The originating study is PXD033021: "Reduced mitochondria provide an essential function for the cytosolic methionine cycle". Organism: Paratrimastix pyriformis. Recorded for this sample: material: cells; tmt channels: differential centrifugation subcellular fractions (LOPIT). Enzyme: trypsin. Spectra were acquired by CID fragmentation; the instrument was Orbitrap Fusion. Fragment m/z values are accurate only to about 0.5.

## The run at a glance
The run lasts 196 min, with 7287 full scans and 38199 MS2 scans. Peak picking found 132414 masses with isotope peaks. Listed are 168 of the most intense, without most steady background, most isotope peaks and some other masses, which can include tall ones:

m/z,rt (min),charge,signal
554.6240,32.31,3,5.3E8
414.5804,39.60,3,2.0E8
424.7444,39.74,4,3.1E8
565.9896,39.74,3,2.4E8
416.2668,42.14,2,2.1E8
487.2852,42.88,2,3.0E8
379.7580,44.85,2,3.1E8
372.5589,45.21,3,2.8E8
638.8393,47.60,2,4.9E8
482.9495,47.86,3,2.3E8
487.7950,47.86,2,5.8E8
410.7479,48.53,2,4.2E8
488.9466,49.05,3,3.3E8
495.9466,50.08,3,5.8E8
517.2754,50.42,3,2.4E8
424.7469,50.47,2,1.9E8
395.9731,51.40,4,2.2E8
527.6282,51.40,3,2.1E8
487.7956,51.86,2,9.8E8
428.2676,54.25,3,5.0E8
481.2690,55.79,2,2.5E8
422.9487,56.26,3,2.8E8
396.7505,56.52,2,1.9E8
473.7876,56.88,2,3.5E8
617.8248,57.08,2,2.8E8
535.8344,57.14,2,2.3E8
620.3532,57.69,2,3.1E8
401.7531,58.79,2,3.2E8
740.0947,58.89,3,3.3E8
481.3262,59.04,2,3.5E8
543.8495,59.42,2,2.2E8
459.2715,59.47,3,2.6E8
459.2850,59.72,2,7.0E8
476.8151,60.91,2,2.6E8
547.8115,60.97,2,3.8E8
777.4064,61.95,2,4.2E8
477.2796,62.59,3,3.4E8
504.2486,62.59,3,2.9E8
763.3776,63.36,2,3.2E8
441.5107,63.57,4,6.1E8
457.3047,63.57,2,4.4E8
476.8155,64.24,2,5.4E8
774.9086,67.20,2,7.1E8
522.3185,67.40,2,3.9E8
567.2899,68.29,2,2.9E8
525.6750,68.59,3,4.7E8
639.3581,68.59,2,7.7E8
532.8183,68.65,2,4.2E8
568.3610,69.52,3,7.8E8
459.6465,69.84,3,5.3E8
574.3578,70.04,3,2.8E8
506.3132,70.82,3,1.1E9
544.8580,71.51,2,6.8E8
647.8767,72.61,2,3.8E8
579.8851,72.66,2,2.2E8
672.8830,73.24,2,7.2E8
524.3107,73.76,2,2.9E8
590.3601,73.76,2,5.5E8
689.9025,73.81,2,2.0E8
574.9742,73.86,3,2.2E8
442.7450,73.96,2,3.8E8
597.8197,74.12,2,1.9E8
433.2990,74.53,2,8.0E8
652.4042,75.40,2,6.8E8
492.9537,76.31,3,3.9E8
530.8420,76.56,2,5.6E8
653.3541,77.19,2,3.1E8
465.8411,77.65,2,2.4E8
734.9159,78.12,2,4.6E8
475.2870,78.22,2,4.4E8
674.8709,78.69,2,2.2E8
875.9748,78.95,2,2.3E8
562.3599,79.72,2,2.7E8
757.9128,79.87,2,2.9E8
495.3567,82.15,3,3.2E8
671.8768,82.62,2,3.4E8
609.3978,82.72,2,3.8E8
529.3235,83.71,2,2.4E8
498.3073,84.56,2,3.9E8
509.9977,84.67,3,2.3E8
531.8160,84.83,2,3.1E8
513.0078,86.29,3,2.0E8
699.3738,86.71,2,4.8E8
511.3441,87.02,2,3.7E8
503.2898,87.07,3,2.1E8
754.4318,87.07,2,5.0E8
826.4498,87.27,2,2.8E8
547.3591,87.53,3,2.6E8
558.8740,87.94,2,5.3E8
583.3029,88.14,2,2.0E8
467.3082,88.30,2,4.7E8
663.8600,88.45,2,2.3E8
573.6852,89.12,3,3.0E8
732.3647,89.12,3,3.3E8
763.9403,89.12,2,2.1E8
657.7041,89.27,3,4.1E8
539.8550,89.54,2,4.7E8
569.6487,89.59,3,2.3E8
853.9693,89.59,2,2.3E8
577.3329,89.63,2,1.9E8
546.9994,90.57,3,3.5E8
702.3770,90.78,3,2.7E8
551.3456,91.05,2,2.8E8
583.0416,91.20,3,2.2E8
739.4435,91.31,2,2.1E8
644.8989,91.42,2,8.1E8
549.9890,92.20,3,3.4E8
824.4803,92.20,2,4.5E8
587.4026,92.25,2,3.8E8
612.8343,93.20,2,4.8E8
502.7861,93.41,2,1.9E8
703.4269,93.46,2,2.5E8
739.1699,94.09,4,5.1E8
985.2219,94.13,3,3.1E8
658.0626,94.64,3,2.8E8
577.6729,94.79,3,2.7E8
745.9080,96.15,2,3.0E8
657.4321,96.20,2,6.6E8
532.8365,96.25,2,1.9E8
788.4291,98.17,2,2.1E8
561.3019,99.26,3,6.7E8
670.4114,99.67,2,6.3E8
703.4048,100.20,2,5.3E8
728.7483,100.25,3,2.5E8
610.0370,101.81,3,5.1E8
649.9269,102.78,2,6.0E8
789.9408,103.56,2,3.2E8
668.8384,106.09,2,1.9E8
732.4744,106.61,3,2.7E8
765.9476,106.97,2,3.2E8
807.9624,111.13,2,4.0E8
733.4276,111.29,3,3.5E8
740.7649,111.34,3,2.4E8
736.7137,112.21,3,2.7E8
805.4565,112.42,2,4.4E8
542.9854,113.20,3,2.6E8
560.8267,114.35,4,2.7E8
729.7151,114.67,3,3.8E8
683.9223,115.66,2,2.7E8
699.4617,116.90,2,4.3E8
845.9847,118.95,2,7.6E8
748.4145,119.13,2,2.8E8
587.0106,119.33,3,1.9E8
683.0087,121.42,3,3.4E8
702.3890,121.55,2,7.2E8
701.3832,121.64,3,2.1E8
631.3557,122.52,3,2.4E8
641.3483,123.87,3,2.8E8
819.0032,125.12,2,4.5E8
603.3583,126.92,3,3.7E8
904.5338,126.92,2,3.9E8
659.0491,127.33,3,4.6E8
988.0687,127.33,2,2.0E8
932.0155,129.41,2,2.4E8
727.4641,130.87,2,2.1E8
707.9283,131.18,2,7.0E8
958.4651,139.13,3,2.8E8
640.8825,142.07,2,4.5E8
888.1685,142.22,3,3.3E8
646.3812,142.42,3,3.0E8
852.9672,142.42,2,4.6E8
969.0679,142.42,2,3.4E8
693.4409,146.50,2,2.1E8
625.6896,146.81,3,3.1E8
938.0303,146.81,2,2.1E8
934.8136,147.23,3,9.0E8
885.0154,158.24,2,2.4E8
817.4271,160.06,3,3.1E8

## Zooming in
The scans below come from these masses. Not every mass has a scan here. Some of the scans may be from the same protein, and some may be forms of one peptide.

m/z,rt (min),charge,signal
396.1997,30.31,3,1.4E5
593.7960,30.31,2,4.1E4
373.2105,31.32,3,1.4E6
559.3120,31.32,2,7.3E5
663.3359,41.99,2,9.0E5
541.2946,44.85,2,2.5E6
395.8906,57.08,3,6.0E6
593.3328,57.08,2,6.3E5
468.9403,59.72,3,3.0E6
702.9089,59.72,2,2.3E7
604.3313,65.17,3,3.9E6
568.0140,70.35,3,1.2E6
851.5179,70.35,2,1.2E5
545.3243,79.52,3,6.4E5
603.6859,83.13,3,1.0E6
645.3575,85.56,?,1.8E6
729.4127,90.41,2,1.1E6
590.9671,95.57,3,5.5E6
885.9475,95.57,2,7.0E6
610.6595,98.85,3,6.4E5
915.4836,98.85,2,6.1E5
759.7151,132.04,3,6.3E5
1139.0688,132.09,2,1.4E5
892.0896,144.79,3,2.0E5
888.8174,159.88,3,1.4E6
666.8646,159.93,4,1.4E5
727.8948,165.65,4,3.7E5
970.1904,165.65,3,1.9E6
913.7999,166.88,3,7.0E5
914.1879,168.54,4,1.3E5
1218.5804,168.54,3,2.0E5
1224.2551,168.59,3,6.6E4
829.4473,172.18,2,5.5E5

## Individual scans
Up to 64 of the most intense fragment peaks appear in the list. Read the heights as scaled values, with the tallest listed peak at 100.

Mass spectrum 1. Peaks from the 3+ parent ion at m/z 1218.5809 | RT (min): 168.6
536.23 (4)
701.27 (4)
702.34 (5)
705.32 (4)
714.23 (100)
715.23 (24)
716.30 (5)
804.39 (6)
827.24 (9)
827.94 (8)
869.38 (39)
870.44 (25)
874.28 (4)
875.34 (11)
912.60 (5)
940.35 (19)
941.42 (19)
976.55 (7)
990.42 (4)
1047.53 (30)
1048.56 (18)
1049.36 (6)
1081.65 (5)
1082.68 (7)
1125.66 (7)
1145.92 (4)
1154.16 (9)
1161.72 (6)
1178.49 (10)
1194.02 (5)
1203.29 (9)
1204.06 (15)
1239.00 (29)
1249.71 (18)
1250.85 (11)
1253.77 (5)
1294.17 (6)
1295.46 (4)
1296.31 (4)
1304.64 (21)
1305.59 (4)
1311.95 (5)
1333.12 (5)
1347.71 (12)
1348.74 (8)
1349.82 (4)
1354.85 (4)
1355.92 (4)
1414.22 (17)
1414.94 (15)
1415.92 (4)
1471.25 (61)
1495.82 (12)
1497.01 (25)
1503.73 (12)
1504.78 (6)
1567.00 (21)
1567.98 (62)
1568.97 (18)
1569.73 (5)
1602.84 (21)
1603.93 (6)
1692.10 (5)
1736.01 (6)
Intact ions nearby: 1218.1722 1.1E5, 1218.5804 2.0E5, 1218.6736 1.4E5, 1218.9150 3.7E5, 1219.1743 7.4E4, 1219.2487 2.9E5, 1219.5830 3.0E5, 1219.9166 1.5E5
ID: (+229.16)-EEGC(+57.02)VATANWGVVSC(+57.02)LDDLVAMGYIPQQEGR (99%)
Source protein: D-alanine--D-alanine ligase (PAPYR_10366, A0ABQ8U680)
Explained peaks:
mz,ion
714.23,y6
1047.53,y9 or b8
1239.00,b21(2+)
715.23,y6+i
1602.84,b13
1249.71,y11
1414.22,b24(2+)
1503.73,b12
1347.71,b10
875.34,b6
1250.85,y11+i
1178.49,y10
1203.29,b20(2+)
1154.16,y21(2+)
827.24,y7
1125.66,y20(2+)
976.55,b7
804.39,b5
1603.93,b13+i
1504.78,b12+i
990.42,y8
705.32,b4

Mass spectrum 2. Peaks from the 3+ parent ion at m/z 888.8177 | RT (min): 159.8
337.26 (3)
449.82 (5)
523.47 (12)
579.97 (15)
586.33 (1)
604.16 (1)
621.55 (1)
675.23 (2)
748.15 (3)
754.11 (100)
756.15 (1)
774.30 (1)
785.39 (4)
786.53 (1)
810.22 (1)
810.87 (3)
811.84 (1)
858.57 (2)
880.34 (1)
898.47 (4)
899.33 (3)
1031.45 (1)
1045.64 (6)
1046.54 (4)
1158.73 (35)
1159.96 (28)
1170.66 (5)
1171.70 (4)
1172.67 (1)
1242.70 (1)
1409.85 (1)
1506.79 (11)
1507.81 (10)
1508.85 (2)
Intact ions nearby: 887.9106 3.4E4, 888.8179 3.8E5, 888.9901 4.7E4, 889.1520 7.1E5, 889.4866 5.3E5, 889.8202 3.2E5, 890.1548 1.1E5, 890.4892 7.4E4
ID: (+229.16)-AQIDQLFIPPAAPEGLVAQWDR (90%)
Source protein: Ammonium transporter (PAPYR_4526, A0ABQ8UJU0)
Explained peaks:
mz,ion
754.11,y14(2+)
1158.73,b8
579.97,b8(2+)
523.47,b7(2+)
1506.79,y14
1507.81,y14+i
1045.64,b7
1170.66,y10
449.82,b6(2+)
1171.70,y10+i
785.39,b5
898.47,b6
1046.54,b7+i
748.15,b12(2+)
810.87,y15(2+)
899.33,b6+i
786.53,b5+i

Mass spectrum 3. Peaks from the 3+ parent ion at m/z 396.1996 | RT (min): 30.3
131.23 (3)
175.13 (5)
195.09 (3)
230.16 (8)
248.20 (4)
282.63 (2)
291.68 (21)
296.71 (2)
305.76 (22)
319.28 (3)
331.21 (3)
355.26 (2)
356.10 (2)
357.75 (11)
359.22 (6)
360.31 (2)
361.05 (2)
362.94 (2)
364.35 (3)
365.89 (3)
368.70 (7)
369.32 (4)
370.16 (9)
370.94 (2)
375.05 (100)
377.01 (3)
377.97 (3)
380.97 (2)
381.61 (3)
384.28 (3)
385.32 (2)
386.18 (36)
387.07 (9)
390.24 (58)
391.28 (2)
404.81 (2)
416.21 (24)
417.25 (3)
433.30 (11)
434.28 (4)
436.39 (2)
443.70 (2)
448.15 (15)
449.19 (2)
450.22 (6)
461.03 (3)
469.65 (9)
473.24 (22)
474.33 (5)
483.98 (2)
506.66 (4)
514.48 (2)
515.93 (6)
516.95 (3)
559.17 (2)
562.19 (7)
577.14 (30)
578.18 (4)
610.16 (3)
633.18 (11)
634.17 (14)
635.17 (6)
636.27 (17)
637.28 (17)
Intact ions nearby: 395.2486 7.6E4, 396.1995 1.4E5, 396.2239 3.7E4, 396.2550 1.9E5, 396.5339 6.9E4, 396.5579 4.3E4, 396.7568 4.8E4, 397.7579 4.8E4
ID: (+229.16)-AN(+0.98)GHEC(+57.02)IR (99%)
Source protein: D-alanine--D-alanine ligase (PAPYR_10366, A0ABQ8U680)
Explained peaks:
mz,ion
390.24,prec-H2O(3+)
386.18,y6(2+)
577.14,y4
416.21,b2
305.76,b4(2+)
473.24,b3
448.15,y3
357.75,y5(2+)
370.16,b5(2+)
474.33,b3+i
175.13,y1
578.18,y4+i
610.16,b4
417.25,b2+i
449.19,y3+i

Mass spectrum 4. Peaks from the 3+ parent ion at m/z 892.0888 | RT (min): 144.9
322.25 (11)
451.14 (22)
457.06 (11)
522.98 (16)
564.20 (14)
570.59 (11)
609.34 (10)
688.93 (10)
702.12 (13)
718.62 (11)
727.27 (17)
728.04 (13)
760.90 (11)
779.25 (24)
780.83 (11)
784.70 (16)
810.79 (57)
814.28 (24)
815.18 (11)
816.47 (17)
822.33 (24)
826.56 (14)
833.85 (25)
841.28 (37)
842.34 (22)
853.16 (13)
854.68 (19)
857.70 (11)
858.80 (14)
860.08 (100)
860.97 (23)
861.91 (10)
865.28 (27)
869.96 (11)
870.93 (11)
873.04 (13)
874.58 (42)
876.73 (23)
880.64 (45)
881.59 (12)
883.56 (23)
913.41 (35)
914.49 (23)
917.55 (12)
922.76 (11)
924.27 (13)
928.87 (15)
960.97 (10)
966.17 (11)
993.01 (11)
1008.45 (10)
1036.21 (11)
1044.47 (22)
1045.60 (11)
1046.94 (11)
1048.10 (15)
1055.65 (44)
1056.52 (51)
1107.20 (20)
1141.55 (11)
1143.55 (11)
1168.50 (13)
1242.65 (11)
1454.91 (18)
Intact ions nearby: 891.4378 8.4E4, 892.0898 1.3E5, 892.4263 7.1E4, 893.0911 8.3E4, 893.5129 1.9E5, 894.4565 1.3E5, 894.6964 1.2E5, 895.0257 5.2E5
ID: (+229.16)-TEGALLVMC(+57.02)DNWDVNYLEM(+15.99)R (90%)
Source protein: Ion-transporting P-type ATPase (PAPYR_761, A0ABQ8UUE7)
Explained peaks:
mz,ion
810.79,b12(2+)
1055.65,b16(2+)
841.28,y6
913.41,b7
814.28,b6
914.49,b7+i
451.14,y3
1044.47,b8
842.34,y6+i
727.27,y5
564.20,y4
858.80,b13-H2O(2+)
917.55,b14(2+)
815.18,b6+i
1045.60,b8+i
1046.94,b16-H2O(2+)

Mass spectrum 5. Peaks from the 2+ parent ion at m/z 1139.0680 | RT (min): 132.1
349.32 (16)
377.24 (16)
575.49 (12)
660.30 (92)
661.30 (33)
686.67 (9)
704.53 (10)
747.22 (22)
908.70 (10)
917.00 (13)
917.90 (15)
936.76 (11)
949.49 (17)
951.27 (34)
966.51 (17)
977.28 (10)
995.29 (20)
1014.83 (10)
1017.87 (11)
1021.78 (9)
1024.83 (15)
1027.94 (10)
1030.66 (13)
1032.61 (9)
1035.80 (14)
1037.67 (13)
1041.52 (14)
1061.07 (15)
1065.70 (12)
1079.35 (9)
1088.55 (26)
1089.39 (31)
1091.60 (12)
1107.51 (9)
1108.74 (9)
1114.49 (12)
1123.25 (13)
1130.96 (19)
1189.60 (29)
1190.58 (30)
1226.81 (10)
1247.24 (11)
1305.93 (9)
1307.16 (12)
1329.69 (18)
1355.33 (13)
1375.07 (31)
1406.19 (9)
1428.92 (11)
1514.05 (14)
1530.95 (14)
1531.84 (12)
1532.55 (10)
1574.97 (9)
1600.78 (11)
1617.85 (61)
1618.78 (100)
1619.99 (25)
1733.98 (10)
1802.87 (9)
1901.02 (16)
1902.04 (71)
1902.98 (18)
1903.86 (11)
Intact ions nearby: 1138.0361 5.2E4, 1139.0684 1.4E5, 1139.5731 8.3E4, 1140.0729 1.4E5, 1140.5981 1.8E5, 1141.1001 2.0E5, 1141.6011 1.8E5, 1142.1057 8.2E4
ID: (+229.16)-FPADSPEDETAAIEVVAMR (90%)
Source protein: Ammonium transporter (PAPYR_4526, A0ABQ8UJU0)
Explained peaks:
mz,ion
660.30,b4
1617.85,y15
951.27,y18(2+)
661.30,b4+i
1189.60,y11
1088.55,b8
1901.02,b16 or y18
349.32,a1
377.24,y3 or b1
575.49,y5
1600.78,y15-NH3
704.53,y6

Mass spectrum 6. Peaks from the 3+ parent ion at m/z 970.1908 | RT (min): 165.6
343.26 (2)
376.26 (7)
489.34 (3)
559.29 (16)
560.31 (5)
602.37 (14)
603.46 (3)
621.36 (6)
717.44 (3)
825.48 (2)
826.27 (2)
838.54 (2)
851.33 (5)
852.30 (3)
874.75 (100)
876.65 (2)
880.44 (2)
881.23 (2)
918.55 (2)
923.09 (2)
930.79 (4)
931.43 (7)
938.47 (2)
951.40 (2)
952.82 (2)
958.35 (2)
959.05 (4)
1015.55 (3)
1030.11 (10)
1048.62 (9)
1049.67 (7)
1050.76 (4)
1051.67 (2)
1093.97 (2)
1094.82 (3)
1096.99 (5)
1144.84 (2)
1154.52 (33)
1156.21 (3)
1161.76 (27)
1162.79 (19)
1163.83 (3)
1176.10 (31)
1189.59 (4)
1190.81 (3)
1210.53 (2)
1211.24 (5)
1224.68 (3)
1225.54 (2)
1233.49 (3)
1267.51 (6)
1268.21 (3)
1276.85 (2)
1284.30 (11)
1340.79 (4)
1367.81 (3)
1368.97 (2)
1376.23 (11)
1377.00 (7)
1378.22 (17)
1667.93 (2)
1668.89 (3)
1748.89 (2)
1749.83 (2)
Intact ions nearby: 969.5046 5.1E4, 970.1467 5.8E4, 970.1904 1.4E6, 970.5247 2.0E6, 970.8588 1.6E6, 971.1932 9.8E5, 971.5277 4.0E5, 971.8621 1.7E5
ID: (+229.16)-LTDYESFRPFFDLPAYDLLK(+229.16) (99%)
Source protein: Protein YIPF (PAPYR_4100, A0ABQ8ULK7)
Explained peaks:
mz,ion
874.75,b12(2+)
1154.52,b17(2+)
1176.10,y17(2+)
1161.76,y8
1162.79,y8+i
559.29,b3
602.37,y3
1048.62,y7
931.43,b13(2+)
1049.67,y7+i
376.26,y1
621.36,b8(2+)
560.31,b3+i
1096.99,b16(2+)
851.33,b5
717.44,y4
603.46,y3+i
489.34,y2
852.30,b5+i
1210.53,b18(2+)
1276.85,y9
825.48,y12-H2O(2+)
1093.97,y16(2+)
938.47,b6
1667.93,y12
880.44,y5
343.26,b1

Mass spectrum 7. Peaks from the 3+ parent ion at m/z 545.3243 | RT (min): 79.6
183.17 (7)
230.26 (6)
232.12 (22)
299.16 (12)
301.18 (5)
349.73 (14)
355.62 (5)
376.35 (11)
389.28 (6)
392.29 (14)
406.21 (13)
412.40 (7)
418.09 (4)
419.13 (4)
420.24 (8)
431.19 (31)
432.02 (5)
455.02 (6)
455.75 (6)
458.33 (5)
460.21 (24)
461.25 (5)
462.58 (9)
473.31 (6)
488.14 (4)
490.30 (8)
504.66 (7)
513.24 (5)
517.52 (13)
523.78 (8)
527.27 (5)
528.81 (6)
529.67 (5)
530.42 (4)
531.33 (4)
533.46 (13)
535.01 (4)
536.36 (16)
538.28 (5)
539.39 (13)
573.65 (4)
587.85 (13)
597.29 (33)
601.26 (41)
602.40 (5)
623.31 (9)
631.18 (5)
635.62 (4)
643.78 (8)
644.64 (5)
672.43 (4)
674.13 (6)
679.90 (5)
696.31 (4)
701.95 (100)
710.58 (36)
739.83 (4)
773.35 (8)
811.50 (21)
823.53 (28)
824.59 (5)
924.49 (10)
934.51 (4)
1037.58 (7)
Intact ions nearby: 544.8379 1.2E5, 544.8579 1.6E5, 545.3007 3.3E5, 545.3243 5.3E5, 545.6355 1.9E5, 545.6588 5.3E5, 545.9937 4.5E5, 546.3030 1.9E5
ID: (+229.16)-ENQPIIIHALTR (99%)
Source protein: Alanyl-tRNA editing protein Aarsd1 (PAPYR_916, A0ABQ8UTY7)
Explained peaks:
mz,ion
601.26,b3
710.58,y6
597.29,y5
823.53,y7
460.21,y4
811.50,b5
349.73,b4(2+)
539.39,prec-H2O(3+)
406.21,b5(2+)
587.85,b8(2+)
517.52,y9(2+)
299.16,y5(2+)
924.49,b6
462.58,b6(2+)
623.31,b9(2+)
412.40,y7(2+)
1037.58,b7
473.31,b2
389.28,y3
355.62,y6(2+)
602.40,b3+i
824.59,y7+i
461.25,y4+i
679.90,b10(2+)

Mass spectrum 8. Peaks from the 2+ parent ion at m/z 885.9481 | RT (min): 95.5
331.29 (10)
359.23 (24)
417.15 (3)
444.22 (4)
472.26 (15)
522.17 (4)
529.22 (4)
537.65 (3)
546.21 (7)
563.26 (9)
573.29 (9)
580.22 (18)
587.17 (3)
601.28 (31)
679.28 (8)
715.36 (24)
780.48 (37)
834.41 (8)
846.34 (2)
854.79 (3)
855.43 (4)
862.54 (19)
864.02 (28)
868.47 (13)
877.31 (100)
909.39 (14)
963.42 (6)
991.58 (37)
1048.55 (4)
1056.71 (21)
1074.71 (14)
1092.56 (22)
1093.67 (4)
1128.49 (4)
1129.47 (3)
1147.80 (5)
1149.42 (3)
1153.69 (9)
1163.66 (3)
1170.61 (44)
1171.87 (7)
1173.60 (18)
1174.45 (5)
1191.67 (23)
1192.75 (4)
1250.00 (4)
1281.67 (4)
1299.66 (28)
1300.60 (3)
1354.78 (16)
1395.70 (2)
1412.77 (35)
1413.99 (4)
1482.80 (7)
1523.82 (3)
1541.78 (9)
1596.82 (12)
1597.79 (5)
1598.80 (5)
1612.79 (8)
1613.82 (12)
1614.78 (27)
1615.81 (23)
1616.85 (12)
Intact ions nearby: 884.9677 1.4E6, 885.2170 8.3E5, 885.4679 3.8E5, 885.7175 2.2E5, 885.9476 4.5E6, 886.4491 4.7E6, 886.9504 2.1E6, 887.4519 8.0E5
ID: (+229.16)-ELENFETVYQNR (99%)
Source protein: D-alanine--D-alanine ligase (PAPYR_10366, A0ABQ8U680)
Explained peaks:
mz,ion
877.31,prec-H2O(2+)
1170.61,y9
780.48,y6
991.58,b6
1412.77,y11
601.28,b3
1299.66,y10
359.23,b1
715.36,b4
1191.67,b8
1092.56,b7
1056.71,y8
862.54,b5
580.22,y4
1173.60,b8-H2O
1354.78,b9
472.26,b2
1074.71,b7-H2O
909.39,y7
1596.82,b11
331.29,a1
573.29,a3
563.26,y4-NH3
679.28,y5
1482.80,b10
1597.79,b11+i
1174.45,b8-H2O+i
1192.75,b8+i
1093.67,b7+i
444.22,a2
1281.67,y10-H2O
417.15,y3
1300.60,y10+i
1163.66,a8
1395.70,y11-NH3

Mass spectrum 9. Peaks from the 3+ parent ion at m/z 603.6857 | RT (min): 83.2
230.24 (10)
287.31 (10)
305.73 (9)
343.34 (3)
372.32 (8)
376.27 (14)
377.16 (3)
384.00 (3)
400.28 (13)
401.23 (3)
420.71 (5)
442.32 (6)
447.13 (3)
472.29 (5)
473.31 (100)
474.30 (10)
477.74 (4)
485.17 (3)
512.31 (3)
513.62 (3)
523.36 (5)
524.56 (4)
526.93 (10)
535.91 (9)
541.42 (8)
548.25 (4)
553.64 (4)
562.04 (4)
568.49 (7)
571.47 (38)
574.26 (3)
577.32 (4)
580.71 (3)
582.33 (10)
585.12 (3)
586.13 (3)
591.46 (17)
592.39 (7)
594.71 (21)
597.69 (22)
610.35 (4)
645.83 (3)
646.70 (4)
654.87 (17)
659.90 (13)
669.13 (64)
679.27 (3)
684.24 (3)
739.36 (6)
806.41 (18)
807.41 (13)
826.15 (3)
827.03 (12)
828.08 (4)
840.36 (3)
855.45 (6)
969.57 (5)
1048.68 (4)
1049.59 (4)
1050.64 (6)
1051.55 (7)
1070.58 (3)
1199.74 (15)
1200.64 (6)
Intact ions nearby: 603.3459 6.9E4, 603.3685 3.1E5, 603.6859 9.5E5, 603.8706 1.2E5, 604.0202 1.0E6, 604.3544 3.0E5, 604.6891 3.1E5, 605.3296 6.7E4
ID: (+229.16)-LVVQWNTEHPK(+229.16) (99%)
Source protein: Alanyl-tRNA editing protein Aarsd1 (PAPYR_916, A0ABQ8UTY7)
Explained peaks:
mz,ion
473.31,y2
669.13,b9(2+)
597.69,prec-H2O(3+)
591.46,b8-H2O(2+)
1199.74,b8
376.27,y1
659.90,b9-H2O(2+)
526.93,b7-H2O(2+)
474.30,y2+i
535.91,b7(2+)
305.73,y3(2+)
541.42,b3
855.45,b5
1200.64,b8+i
442.32,b2
739.36,y4
969.57,b6
523.36,b3-H2O
420.71,y5(2+)
610.35,y3
477.74,y6(2+)
343.34,b1
1070.58,b7
377.16,y1+i

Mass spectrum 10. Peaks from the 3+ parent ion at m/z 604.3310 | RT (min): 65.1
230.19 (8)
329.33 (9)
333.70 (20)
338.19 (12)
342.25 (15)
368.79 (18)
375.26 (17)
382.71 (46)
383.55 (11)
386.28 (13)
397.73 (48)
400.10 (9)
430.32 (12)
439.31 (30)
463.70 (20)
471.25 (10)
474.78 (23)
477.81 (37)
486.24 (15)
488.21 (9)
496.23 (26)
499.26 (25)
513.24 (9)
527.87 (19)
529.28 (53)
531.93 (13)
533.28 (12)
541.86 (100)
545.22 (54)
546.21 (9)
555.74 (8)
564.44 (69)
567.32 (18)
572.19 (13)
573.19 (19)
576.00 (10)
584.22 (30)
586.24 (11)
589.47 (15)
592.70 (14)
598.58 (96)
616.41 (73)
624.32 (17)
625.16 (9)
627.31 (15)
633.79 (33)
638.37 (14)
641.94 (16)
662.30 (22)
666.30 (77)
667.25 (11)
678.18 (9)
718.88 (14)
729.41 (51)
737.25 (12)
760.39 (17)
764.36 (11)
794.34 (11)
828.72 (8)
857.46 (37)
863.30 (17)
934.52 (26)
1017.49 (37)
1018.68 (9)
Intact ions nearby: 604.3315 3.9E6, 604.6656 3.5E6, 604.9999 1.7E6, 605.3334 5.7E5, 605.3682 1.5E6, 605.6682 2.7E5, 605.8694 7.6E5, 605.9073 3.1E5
ID: (+229.16)-EAVHQC(+57.02)QLAGITVR (99%)
Source protein: Ion-transporting P-type ATPase (PAPYR_761, A0ABQ8UUE7)
Explained peaks:
mz,ion
541.86,b7(2+)
666.30,b4
616.41,y6
545.22,y5
529.28,b3
729.41,y7
397.73,b5(2+)
857.46,y8
477.81,b6(2+)
1017.49,y9
633.79,b9(2+)
662.30,b10(2+)
333.70,b4(2+)
573.19,y10(2+)
375.26,y3
760.39,b12-H2O(2+)
641.94,y11(2+)
638.37,a4
718.88,b11(2+)
430.32,b2
794.34,b5
667.25,b4+i
471.25,y4-NH3
1018.68,y9+i
546.21,y5+i
488.21,y4

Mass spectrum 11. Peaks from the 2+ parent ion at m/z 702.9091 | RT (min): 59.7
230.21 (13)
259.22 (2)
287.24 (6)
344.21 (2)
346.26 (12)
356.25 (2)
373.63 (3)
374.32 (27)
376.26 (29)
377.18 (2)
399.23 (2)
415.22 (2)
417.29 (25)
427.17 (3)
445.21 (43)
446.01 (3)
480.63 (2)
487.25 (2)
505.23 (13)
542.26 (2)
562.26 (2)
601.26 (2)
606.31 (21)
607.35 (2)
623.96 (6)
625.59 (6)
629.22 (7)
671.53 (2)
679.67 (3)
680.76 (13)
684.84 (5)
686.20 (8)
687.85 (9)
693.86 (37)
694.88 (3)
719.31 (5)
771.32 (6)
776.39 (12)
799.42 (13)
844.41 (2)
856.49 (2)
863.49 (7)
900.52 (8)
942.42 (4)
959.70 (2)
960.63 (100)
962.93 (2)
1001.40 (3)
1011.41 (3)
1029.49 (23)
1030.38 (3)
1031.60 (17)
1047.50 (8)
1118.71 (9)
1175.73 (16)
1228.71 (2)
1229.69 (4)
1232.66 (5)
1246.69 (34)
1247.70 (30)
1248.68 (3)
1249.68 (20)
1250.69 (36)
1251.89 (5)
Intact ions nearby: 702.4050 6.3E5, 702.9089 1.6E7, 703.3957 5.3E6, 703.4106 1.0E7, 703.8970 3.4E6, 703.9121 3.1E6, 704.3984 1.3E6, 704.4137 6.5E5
ID: (+229.16)-GSAPSGLTEK(+229.16) (99%)
Source protein: Ion-transporting P-type ATPase (PAPYR_761, A0ABQ8UUE7)
Explained peaks:
mz,ion
960.63,y7
445.21,b3
693.86,prec-H2O(2+)
376.26,y1
374.32,b2
417.29,a3
1029.49,b9
606.31,y3
1031.60,y8
505.23,y2
799.42,b7
776.39,y5
346.26,a2
1118.71,y9
900.52,b8
686.20,b6
629.22,b5
863.49,y6
287.24,b1
719.31,y4
942.42,y7-H2O
427.17,b3-H2O
1011.41,b9-H2O
1030.38,b9+i
601.26,a5
542.26,b4
487.25,y2-H2O
356.25,b2-H2O
607.35,y3+i
259.22,a1
377.18,y1+i

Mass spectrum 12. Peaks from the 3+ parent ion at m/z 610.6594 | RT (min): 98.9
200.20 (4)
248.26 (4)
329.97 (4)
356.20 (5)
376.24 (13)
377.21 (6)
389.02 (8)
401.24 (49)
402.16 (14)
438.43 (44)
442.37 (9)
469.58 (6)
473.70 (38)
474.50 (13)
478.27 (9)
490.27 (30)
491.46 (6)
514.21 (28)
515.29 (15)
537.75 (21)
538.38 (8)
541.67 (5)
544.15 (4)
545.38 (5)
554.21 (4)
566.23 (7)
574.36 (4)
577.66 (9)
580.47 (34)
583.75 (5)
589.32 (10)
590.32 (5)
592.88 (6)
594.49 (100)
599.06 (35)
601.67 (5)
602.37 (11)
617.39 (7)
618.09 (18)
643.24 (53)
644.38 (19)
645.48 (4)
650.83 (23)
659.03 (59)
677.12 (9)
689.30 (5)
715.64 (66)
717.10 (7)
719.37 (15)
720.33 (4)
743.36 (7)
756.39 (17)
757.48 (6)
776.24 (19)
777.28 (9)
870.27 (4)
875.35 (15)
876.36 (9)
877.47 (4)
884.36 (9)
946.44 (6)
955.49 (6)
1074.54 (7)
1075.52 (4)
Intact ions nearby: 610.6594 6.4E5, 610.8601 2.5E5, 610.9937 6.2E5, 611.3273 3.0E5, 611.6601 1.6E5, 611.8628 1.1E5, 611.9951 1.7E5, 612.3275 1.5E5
ID: (+229.16)-GC(+57.02)TEVVAQIELPER (99%)
Source protein: Uncharacterized protein (PAPYR_5148, A0ABQ8UIM6)
Explained peaks:
mz,ion
594.49,b9(2+)
715.64,b11(2+)
659.03,b10(2+)
643.24,y5
401.24,y3
473.70,b7(2+)
514.21,y4
537.75,b8(2+)
776.24,b5
644.38,y5+i
756.39,y6
875.35,b6
402.16,y3+i
777.28,b5+i
577.66,y10(2+)
677.12,b4
884.36,y7
876.36,b6+i
478.27,y8(2+)
1074.54,b8
946.44,b7
955.49,y8
757.48,y6+i
1075.52,b8+i

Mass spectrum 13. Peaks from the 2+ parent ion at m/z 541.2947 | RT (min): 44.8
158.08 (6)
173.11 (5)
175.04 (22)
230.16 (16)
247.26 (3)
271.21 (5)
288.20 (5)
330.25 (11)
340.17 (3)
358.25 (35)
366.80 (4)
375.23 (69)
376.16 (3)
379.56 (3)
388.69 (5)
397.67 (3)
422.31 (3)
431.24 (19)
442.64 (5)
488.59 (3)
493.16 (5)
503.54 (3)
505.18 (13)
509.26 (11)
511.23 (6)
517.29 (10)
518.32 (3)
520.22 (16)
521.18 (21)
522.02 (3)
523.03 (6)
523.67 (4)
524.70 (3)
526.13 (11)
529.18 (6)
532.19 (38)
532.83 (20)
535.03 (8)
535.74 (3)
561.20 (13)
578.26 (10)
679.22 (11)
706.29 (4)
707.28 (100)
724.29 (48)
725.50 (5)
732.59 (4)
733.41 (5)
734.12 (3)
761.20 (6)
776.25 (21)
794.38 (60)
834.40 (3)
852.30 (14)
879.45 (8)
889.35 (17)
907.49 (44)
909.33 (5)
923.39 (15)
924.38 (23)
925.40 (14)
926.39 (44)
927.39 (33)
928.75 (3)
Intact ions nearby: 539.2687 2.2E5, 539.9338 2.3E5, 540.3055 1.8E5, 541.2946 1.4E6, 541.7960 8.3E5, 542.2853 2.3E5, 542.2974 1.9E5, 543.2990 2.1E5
ID: (+229.16)-QYGESIR (99%)
Source protein: Uncharacterized protein (PAPYR_5148, A0ABQ8UIM6)
Explained peaks:
mz,ion
707.28,b4
375.23,y3
794.38,b5
724.29,y6
907.49,b6
532.19,prec-H2O(2+)
358.25,b1
175.04,y1
521.18,b2
776.25,b5-H2O
889.35,b6-H2O
561.20,y5 or b3-NH3
330.25,a1
578.26,b3
879.45,a6
158.08,y1-NH3
493.16,a2
271.21,y2-NH3
288.20,y2
706.29,y6-H2O
522.02,b2+i
376.16,y3+i

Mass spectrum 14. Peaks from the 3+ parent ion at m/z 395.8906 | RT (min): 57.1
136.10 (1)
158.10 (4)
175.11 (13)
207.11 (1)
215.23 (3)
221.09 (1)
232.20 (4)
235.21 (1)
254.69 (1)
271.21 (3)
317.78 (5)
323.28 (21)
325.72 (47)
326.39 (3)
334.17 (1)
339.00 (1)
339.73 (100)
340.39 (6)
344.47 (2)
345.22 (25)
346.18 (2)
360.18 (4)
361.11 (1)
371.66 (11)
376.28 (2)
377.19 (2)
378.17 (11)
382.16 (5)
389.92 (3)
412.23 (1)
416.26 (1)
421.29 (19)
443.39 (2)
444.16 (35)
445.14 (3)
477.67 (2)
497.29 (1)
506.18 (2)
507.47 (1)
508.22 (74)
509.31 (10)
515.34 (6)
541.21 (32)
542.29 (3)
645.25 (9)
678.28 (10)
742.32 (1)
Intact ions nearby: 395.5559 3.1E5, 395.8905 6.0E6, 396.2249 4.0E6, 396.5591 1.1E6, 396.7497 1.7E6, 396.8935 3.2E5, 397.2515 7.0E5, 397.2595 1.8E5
ID: (+229.16)-DVPHIYGR (99%)
Source protein: D-alanine--D-alanine ligase (PAPYR_10366, A0ABQ8U680)
Explained peaks:
mz,ion
339.73,b4(2+)
508.22,y4
444.16,b2
541.21,b3
345.22,b1
323.28,y5(2+)
421.29,y7(2+)
175.11,y1
371.66,y6(2+)
378.17,y3-NH3
678.28,b4
509.31,y4+i
645.25,y5
232.20,y2
158.10,y1-NH3
445.14,b2+i
389.92,prec-H2O(3+)
542.29,b3+i
477.67,b6(2+)
742.32,y6

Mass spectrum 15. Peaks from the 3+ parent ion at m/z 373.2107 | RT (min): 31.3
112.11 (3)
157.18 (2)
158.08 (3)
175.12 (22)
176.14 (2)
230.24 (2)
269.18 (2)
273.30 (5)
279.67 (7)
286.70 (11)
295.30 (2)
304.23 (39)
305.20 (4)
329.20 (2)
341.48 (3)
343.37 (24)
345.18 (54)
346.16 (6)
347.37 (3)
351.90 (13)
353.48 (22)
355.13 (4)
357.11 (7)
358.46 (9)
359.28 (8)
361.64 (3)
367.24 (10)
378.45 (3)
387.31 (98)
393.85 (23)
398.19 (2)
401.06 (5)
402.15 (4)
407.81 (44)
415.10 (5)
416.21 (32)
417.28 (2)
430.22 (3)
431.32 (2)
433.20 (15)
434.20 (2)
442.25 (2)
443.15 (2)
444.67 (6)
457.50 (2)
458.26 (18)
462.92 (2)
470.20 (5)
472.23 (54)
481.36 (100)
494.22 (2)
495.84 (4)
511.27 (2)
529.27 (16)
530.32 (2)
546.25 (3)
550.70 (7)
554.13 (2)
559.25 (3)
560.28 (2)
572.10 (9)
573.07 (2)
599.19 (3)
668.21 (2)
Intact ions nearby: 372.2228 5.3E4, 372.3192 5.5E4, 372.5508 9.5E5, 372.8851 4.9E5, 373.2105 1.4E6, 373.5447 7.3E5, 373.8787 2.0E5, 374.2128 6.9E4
ID: (+229.16)-DALREER (85%)
Explained peaks:
mz,ion
387.31,y6(2+)
345.18,b1
472.23,b6(2+)
407.81,b5(2+)
304.23,y2
416.21,b2
343.37,b4(2+)
175.12,y1
529.27,b3
433.20,y3
351.90,y5(2+)
367.24,prec-H2O(3+)
158.08,y1-NH3
530.32,b3+i
417.28,b2+i
511.27,b3-H2O
434.20,y3+i
295.30,y4(2+)

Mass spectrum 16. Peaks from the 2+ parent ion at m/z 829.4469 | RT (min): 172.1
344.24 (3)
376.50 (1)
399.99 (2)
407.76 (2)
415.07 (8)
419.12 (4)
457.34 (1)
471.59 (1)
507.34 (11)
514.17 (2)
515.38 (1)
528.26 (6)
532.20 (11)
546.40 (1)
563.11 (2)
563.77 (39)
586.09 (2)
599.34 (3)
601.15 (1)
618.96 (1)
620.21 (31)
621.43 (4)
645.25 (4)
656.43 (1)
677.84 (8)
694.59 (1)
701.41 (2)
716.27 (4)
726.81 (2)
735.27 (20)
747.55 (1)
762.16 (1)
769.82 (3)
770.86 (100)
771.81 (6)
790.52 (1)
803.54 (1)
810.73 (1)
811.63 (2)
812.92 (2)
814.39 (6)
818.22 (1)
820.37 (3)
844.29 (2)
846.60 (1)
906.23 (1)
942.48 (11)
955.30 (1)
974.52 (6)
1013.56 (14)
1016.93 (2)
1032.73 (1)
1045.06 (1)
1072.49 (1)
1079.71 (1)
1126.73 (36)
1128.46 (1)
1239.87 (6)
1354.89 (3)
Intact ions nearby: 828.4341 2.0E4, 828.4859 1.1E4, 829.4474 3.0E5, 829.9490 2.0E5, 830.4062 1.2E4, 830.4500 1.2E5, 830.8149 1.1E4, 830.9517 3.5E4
ID: (+229.16)-AVDADLQAILDDAV (99%)
Source protein: DUF302 domain-containing protein (PAPYR_2858, A0ABQ8UTE0)
Explained peaks:
mz,ion
1126.73,b9
1013.56,b8
942.48,b7
532.20,y5
1239.87,b10
814.39,b6
716.27,y7
645.25,y6
419.12,y4
820.37,prec-H2O(2+)
1354.89,b11
844.29,y8
514.17,y5-H2O

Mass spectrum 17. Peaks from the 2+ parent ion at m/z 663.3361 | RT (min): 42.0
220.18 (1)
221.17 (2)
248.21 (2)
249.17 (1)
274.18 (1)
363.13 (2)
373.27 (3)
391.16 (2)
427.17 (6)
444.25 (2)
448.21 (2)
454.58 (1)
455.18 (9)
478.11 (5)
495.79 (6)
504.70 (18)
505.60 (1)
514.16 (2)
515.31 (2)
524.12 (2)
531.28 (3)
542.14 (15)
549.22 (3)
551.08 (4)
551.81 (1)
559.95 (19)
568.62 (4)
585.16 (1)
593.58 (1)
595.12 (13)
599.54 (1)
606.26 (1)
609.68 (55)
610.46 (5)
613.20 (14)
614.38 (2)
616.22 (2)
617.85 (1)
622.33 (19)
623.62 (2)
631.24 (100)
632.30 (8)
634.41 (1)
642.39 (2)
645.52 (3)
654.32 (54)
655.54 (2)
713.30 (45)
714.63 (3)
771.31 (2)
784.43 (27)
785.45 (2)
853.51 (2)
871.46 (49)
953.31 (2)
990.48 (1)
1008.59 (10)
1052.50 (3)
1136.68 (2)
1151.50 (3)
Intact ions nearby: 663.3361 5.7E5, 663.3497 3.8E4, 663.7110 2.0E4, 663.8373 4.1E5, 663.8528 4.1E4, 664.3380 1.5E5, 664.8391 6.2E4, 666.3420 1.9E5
ID: (+42.01)-M(+15.99)QHSAPTAAVVR (99%)
Source protein: DUF302 domain-containing protein (PAPYR_2858, A0ABQ8UTE0)
Explained peaks:
mz,ion
654.32,prec-H2O(2+)
871.46,y9
713.30,y7
784.43,y8
559.95,y11-H2O(2+)
504.70,y10(2+)
542.14,b4
613.20,b5
595.12,b5-H2O
1008.59,y10
455.18,b3
495.79,y10-H2O(2+)
1151.50,b11
373.27,y3
1052.50,b10
614.38,b5+i
514.16,a4
515.31,y5
1136.68,y11
444.25,y4
785.45,y8+i
274.18,y2

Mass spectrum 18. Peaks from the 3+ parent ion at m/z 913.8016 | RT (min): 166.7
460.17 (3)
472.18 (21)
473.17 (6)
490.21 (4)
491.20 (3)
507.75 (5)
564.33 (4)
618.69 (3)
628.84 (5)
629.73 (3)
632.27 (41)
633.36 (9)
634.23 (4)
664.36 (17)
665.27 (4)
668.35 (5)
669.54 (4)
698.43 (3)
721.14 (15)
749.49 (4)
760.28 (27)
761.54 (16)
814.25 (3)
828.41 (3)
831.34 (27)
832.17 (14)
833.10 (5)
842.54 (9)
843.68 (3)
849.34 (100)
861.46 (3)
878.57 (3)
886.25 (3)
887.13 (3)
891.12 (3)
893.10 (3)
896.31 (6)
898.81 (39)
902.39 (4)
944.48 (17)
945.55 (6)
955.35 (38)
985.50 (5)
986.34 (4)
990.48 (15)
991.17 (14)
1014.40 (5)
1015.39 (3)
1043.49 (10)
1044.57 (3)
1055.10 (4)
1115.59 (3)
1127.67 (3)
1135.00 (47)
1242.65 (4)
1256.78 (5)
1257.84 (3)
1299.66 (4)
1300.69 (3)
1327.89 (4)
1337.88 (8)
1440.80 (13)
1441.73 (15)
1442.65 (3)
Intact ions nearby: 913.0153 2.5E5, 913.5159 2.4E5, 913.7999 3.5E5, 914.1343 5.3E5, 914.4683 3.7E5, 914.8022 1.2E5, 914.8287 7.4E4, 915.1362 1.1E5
ID: (+229.16)-DDPQTEVLEAIGQAVLAQC(+57.02)PEAR (99%)
Source protein: Alanyl-tRNA editing protein Aarsd1 (PAPYR_916, A0ABQ8UTY7)
Explained peaks:
mz,ion
849.34,b14(2+)
1135.00,b19(2+)
632.27,y5
898.81,b15(2+)
955.35,b16(2+)
831.34,y7
760.28,y6
472.18,y4
664.36,b10(2+)
944.48,y8
721.14,b11(2+)
990.48,b17(2+)
832.17,y7+i
1440.80,b11
1043.49,y9
633.36,y5+i
945.55,y8+i
473.17,y4+i
668.35,b4-NH3
1014.40,b7
749.49,b12(2+)
1242.65,y11
460.17,b2
1127.67,b8
1044.57,y9+i
1015.39,b7+i

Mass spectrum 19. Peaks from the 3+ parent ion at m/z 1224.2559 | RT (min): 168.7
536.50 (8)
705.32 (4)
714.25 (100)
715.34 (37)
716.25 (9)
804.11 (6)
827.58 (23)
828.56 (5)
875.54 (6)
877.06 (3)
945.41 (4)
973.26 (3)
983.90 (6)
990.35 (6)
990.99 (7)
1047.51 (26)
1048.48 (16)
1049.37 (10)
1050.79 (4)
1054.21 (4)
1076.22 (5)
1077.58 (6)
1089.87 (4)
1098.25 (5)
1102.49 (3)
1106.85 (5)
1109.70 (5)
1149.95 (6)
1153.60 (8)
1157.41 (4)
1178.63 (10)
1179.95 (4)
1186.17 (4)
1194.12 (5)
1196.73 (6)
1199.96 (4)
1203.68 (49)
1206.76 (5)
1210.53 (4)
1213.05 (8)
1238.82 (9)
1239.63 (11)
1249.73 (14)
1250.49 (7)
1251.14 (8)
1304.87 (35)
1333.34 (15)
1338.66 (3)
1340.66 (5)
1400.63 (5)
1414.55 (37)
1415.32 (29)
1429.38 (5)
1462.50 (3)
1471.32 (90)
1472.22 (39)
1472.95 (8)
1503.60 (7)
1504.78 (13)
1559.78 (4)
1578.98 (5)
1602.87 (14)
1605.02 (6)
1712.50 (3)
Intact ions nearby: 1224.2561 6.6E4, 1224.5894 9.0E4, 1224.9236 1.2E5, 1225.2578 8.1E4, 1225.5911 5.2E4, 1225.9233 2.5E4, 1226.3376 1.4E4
ID: (+229.16)-EEGC(+57.02)VATANWGVVSC(+57.02)LDDLVAM(+15.99)GYIPQQEGR selected as M+1 (85%)
Source protein: D-alanine--D-alanine ligase (PAPYR_10366, A0ABQ8U680)
Explained peaks:
mz,ion
714.25,y6
715.34,y6+i
1047.51,y9 or b8
827.58,y7
1602.87,b13
1238.82,b21(2+)
990.99,y17(2+)
1503.60,b12
875.54,b6
828.56,y7+i
1194.12,b20-H2O(2+)
1340.66,b23(2+)
705.32,b4

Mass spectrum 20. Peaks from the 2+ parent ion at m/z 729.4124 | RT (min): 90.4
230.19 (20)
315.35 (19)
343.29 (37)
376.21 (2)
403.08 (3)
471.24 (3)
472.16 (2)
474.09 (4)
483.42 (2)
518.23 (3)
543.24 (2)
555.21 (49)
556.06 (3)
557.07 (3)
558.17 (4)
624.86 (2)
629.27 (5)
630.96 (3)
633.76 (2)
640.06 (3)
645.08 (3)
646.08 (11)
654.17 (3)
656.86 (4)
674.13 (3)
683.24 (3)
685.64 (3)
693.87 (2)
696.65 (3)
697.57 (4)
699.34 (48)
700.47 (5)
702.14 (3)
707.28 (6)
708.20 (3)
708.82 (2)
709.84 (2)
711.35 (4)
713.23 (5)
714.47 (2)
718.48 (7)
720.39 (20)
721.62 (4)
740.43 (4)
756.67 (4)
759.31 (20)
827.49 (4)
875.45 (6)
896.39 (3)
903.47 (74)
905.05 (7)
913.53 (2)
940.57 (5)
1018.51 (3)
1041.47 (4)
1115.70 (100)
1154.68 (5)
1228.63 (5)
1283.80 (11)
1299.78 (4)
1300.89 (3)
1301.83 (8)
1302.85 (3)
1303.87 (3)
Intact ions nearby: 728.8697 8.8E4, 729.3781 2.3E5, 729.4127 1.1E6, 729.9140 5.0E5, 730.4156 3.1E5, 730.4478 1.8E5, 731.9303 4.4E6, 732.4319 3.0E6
ID: (+229.16)-LPDGQSLTIER (98%)
Source protein: D-alanine--D-alanine ligase (PAPYR_10366, A0ABQ8U680)
Explained peaks:
mz,ion
1115.70,y10
903.47,y8
555.21,b3
343.29,b1
720.39,prec-H2O(2+)
315.35,a1
1283.80,b10
718.48,y6
1154.68,b9
940.57,b7
827.49,b6
740.43,b5
1041.47,b8
556.06,b3+i
1018.51,y9
518.23,y4

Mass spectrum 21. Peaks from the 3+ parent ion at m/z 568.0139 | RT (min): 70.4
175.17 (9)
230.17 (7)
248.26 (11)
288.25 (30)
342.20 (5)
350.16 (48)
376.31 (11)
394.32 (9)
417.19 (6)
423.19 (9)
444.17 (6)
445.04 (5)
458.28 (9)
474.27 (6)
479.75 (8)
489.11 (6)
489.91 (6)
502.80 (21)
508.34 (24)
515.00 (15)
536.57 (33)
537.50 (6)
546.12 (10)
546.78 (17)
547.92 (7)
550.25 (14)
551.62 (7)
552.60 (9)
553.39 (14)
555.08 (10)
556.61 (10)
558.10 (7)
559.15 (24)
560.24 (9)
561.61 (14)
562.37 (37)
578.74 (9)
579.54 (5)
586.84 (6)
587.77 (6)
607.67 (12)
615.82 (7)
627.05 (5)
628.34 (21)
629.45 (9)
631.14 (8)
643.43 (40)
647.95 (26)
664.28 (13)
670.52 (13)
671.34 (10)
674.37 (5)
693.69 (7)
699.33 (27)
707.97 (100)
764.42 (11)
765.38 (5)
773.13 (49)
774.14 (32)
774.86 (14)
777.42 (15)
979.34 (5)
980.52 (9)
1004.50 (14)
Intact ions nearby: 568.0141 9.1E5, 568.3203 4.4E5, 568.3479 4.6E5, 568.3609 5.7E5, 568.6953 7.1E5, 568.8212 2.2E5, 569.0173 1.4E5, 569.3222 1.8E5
ID: (+229.16)-K(+229.16)VTQLQEELR (99%)
Source protein: Alanyl-tRNA editing protein Aarsd1 (PAPYR_916, A0ABQ8UTY7)
Explained peaks:
mz,ion
707.97,b8(2+)
643.43,b7(2+)
562.37,prec-H2O(3+)
288.25,y2
515.00,b5(2+)
764.42,b9(2+)
546.12,y4
394.32,y6(2+) or b3(2+)
458.28,y7(2+) or b4(2+)
578.74,b6(2+)
175.17,y1
417.19,y3
674.37,y5

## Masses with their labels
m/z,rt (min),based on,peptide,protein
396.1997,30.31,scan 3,(+229.16)-AN(+0.98)GHEC(+57.02)IR,D-alanine--D-alanine ligase (A0ABQ8U680)
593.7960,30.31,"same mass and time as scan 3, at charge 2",(+229.16)-AN(+0.98)GHEC(+57.02)IR,D-alanine--D-alanine ligase (A0ABQ8U680)
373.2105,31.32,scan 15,(+229.16)-DALREER,-
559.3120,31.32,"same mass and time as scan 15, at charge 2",(+229.16)-DALREER,-
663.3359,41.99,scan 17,(+42.01)-M(+15.99)QHSAPTAAVVR,DUF302 domain-containing protein (A0ABQ8UTE0)
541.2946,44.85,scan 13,(+229.16)-QYGESIR,Uncharacterized protein (A0ABQ8UIM6)
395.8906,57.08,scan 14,(+229.16)-DVPHIYGR,D-alanine--D-alanine ligase (A0ABQ8U680)
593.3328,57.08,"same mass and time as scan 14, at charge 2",(+229.16)-DVPHIYGR,D-alanine--D-alanine ligase (A0ABQ8U680)
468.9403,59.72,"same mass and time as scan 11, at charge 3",(+229.16)-GSAPSGLTEK(+229.16),Ion-transporting P-type ATPase (A0ABQ8UUE7)
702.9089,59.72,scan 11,(+229.16)-GSAPSGLTEK(+229.16),Ion-transporting P-type ATPase (A0ABQ8UUE7)
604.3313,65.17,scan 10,(+229.16)-EAVHQC(+57.02)QLAGITVR,Ion-transporting P-type ATPase (A0ABQ8UUE7)
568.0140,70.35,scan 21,(+229.16)-K(+229.16)VTQLQEELR,Alanyl-tRNA editing protein Aarsd1 (A0ABQ8UTY7)
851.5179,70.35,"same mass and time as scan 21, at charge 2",(+229.16)-K(+229.16)VTQLQEELR,Alanyl-tRNA editing protein Aarsd1 (A0ABQ8UTY7)
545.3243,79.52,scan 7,(+229.16)-ENQPIIIHALTR,Alanyl-tRNA editing protein Aarsd1 (A0ABQ8UTY7)
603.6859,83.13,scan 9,(+229.16)-LVVQWNTEHPK(+229.16),Alanyl-tRNA editing protein Aarsd1 (A0ABQ8UTY7)
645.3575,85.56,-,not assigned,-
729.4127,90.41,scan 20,(+229.16)-LPDGQSLTIER,D-alanine--D-alanine ligase (A0ABQ8U680)
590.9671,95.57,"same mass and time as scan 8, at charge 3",(+229.16)-ELENFETVYQNR,D-alanine--D-alanine ligase (A0ABQ8U680)
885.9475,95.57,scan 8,(+229.16)-ELENFETVYQNR,D-alanine--D-alanine ligase (A0ABQ8U680)
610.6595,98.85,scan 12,(+229.16)-GC(+57.02)TEVVAQIELPER,Uncharacterized protein (A0ABQ8UIM6)
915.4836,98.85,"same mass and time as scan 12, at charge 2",(+229.16)-GC(+57.02)TEVVAQIELPER,Uncharacterized protein (A0ABQ8UIM6)
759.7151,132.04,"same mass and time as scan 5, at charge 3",(+229.16)-FPADSPEDETAAIEVVAMR,Ammonium transporter (A0ABQ8UJU0)
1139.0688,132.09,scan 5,(+229.16)-FPADSPEDETAAIEVVAMR,Ammonium transporter (A0ABQ8UJU0)
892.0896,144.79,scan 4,(+229.16)-TEGALLVMC(+57.02)DNWDVNYLEM(+15.99)R,Ion-transporting P-type ATPase (A0ABQ8UUE7)
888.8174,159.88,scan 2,(+229.16)-AQIDQLFIPPAAPEGLVAQWDR,Ammonium transporter (A0ABQ8UJU0)
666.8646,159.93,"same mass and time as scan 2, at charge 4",(+229.16)-AQIDQLFIPPAAPEGLVAQWDR,Ammonium transporter (A0ABQ8UJU0)
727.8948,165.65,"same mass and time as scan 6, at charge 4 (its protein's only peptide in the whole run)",(+229.16)-LTDYESFRPFFDLPAYDLLK(+229.16),Protein YIPF (A0ABQ8ULK7) (rests on one peptide)
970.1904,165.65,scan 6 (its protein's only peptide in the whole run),(+229.16)-LTDYESFRPFFDLPAYDLLK(+229.16),Protein YIPF (A0ABQ8ULK7) (rests on one peptide)
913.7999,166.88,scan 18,(+229.16)-DDPQTEVLEAIGQAVLAQC(+57.02)PEAR,Alanyl-tRNA editing protein Aarsd1 (A0ABQ8UTY7)
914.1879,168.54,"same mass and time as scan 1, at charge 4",(+229.16)-EEGC(+57.02)VATANWGVVSC(+57.02)LDDLVAMGYIPQQEGR,D-alanine--D-alanine ligase (A0ABQ8U680)
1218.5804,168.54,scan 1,(+229.16)-EEGC(+57.02)VATANWGVVSC(+57.02)LDDLVAMGYIPQQEGR,D-alanine--D-alanine ligase (A0ABQ8U680)
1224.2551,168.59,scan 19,(+229.16)-EEGC(+57.02)VATANWGVVSC(+57.02)LDDLVAM(+15.99)GYIPQQEGR selected as M+1,D-alanine--D-alanine ligase (A0ABQ8U680)
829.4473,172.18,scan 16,(+229.16)-AVDADLQAILDDAV,DUF302 domain-containing protein (A0ABQ8UTE0)

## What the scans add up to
- Scans 1, 3, 8, 14, 19 and 20: 5 peptides of D-alanine--D-alanine ligase (PAPYR_10366, A0ABQ8U680). These scans cover residues 557-567, 639-646, 716-746, 840-847 and 851-862 of its 980 residues.
- Scans 2 and 5: 2 peptides of Ammonium transporter (PAPYR_4526, A0ABQ8UJU0). These scans cover residues 268-289 and 367-385 of its 963 residues.
- Scans 4, 10 and 11: 3 peptides of Ion-transporting P-type ATPase (PAPYR_761, A0ABQ8UUE7). These scans cover residues 445-464, 613-626 and 998-1007 of its 1045 residues.
- Scans 7, 9, 18 and 21: 4 peptides of Alanyl-tRNA editing protein Aarsd1 (PAPYR_916, A0ABQ8UTY7). These scans cover residues 171-182, 353-362, 383-393 and 400-422 of its 500 residues.
- Scans 12 and 13: 2 peptides of Uncharacterized protein (PAPYR_5148, A0ABQ8UIM6). These scans cover residues 92-105 and 463-469 of its 656 residues.
- Scans 16 and 17: 2 peptides of DUF302 domain-containing protein (PAPYR_2858, A0ABQ8UTE0). These scans cover residues 1-12 and 121-134 of its 134 residues.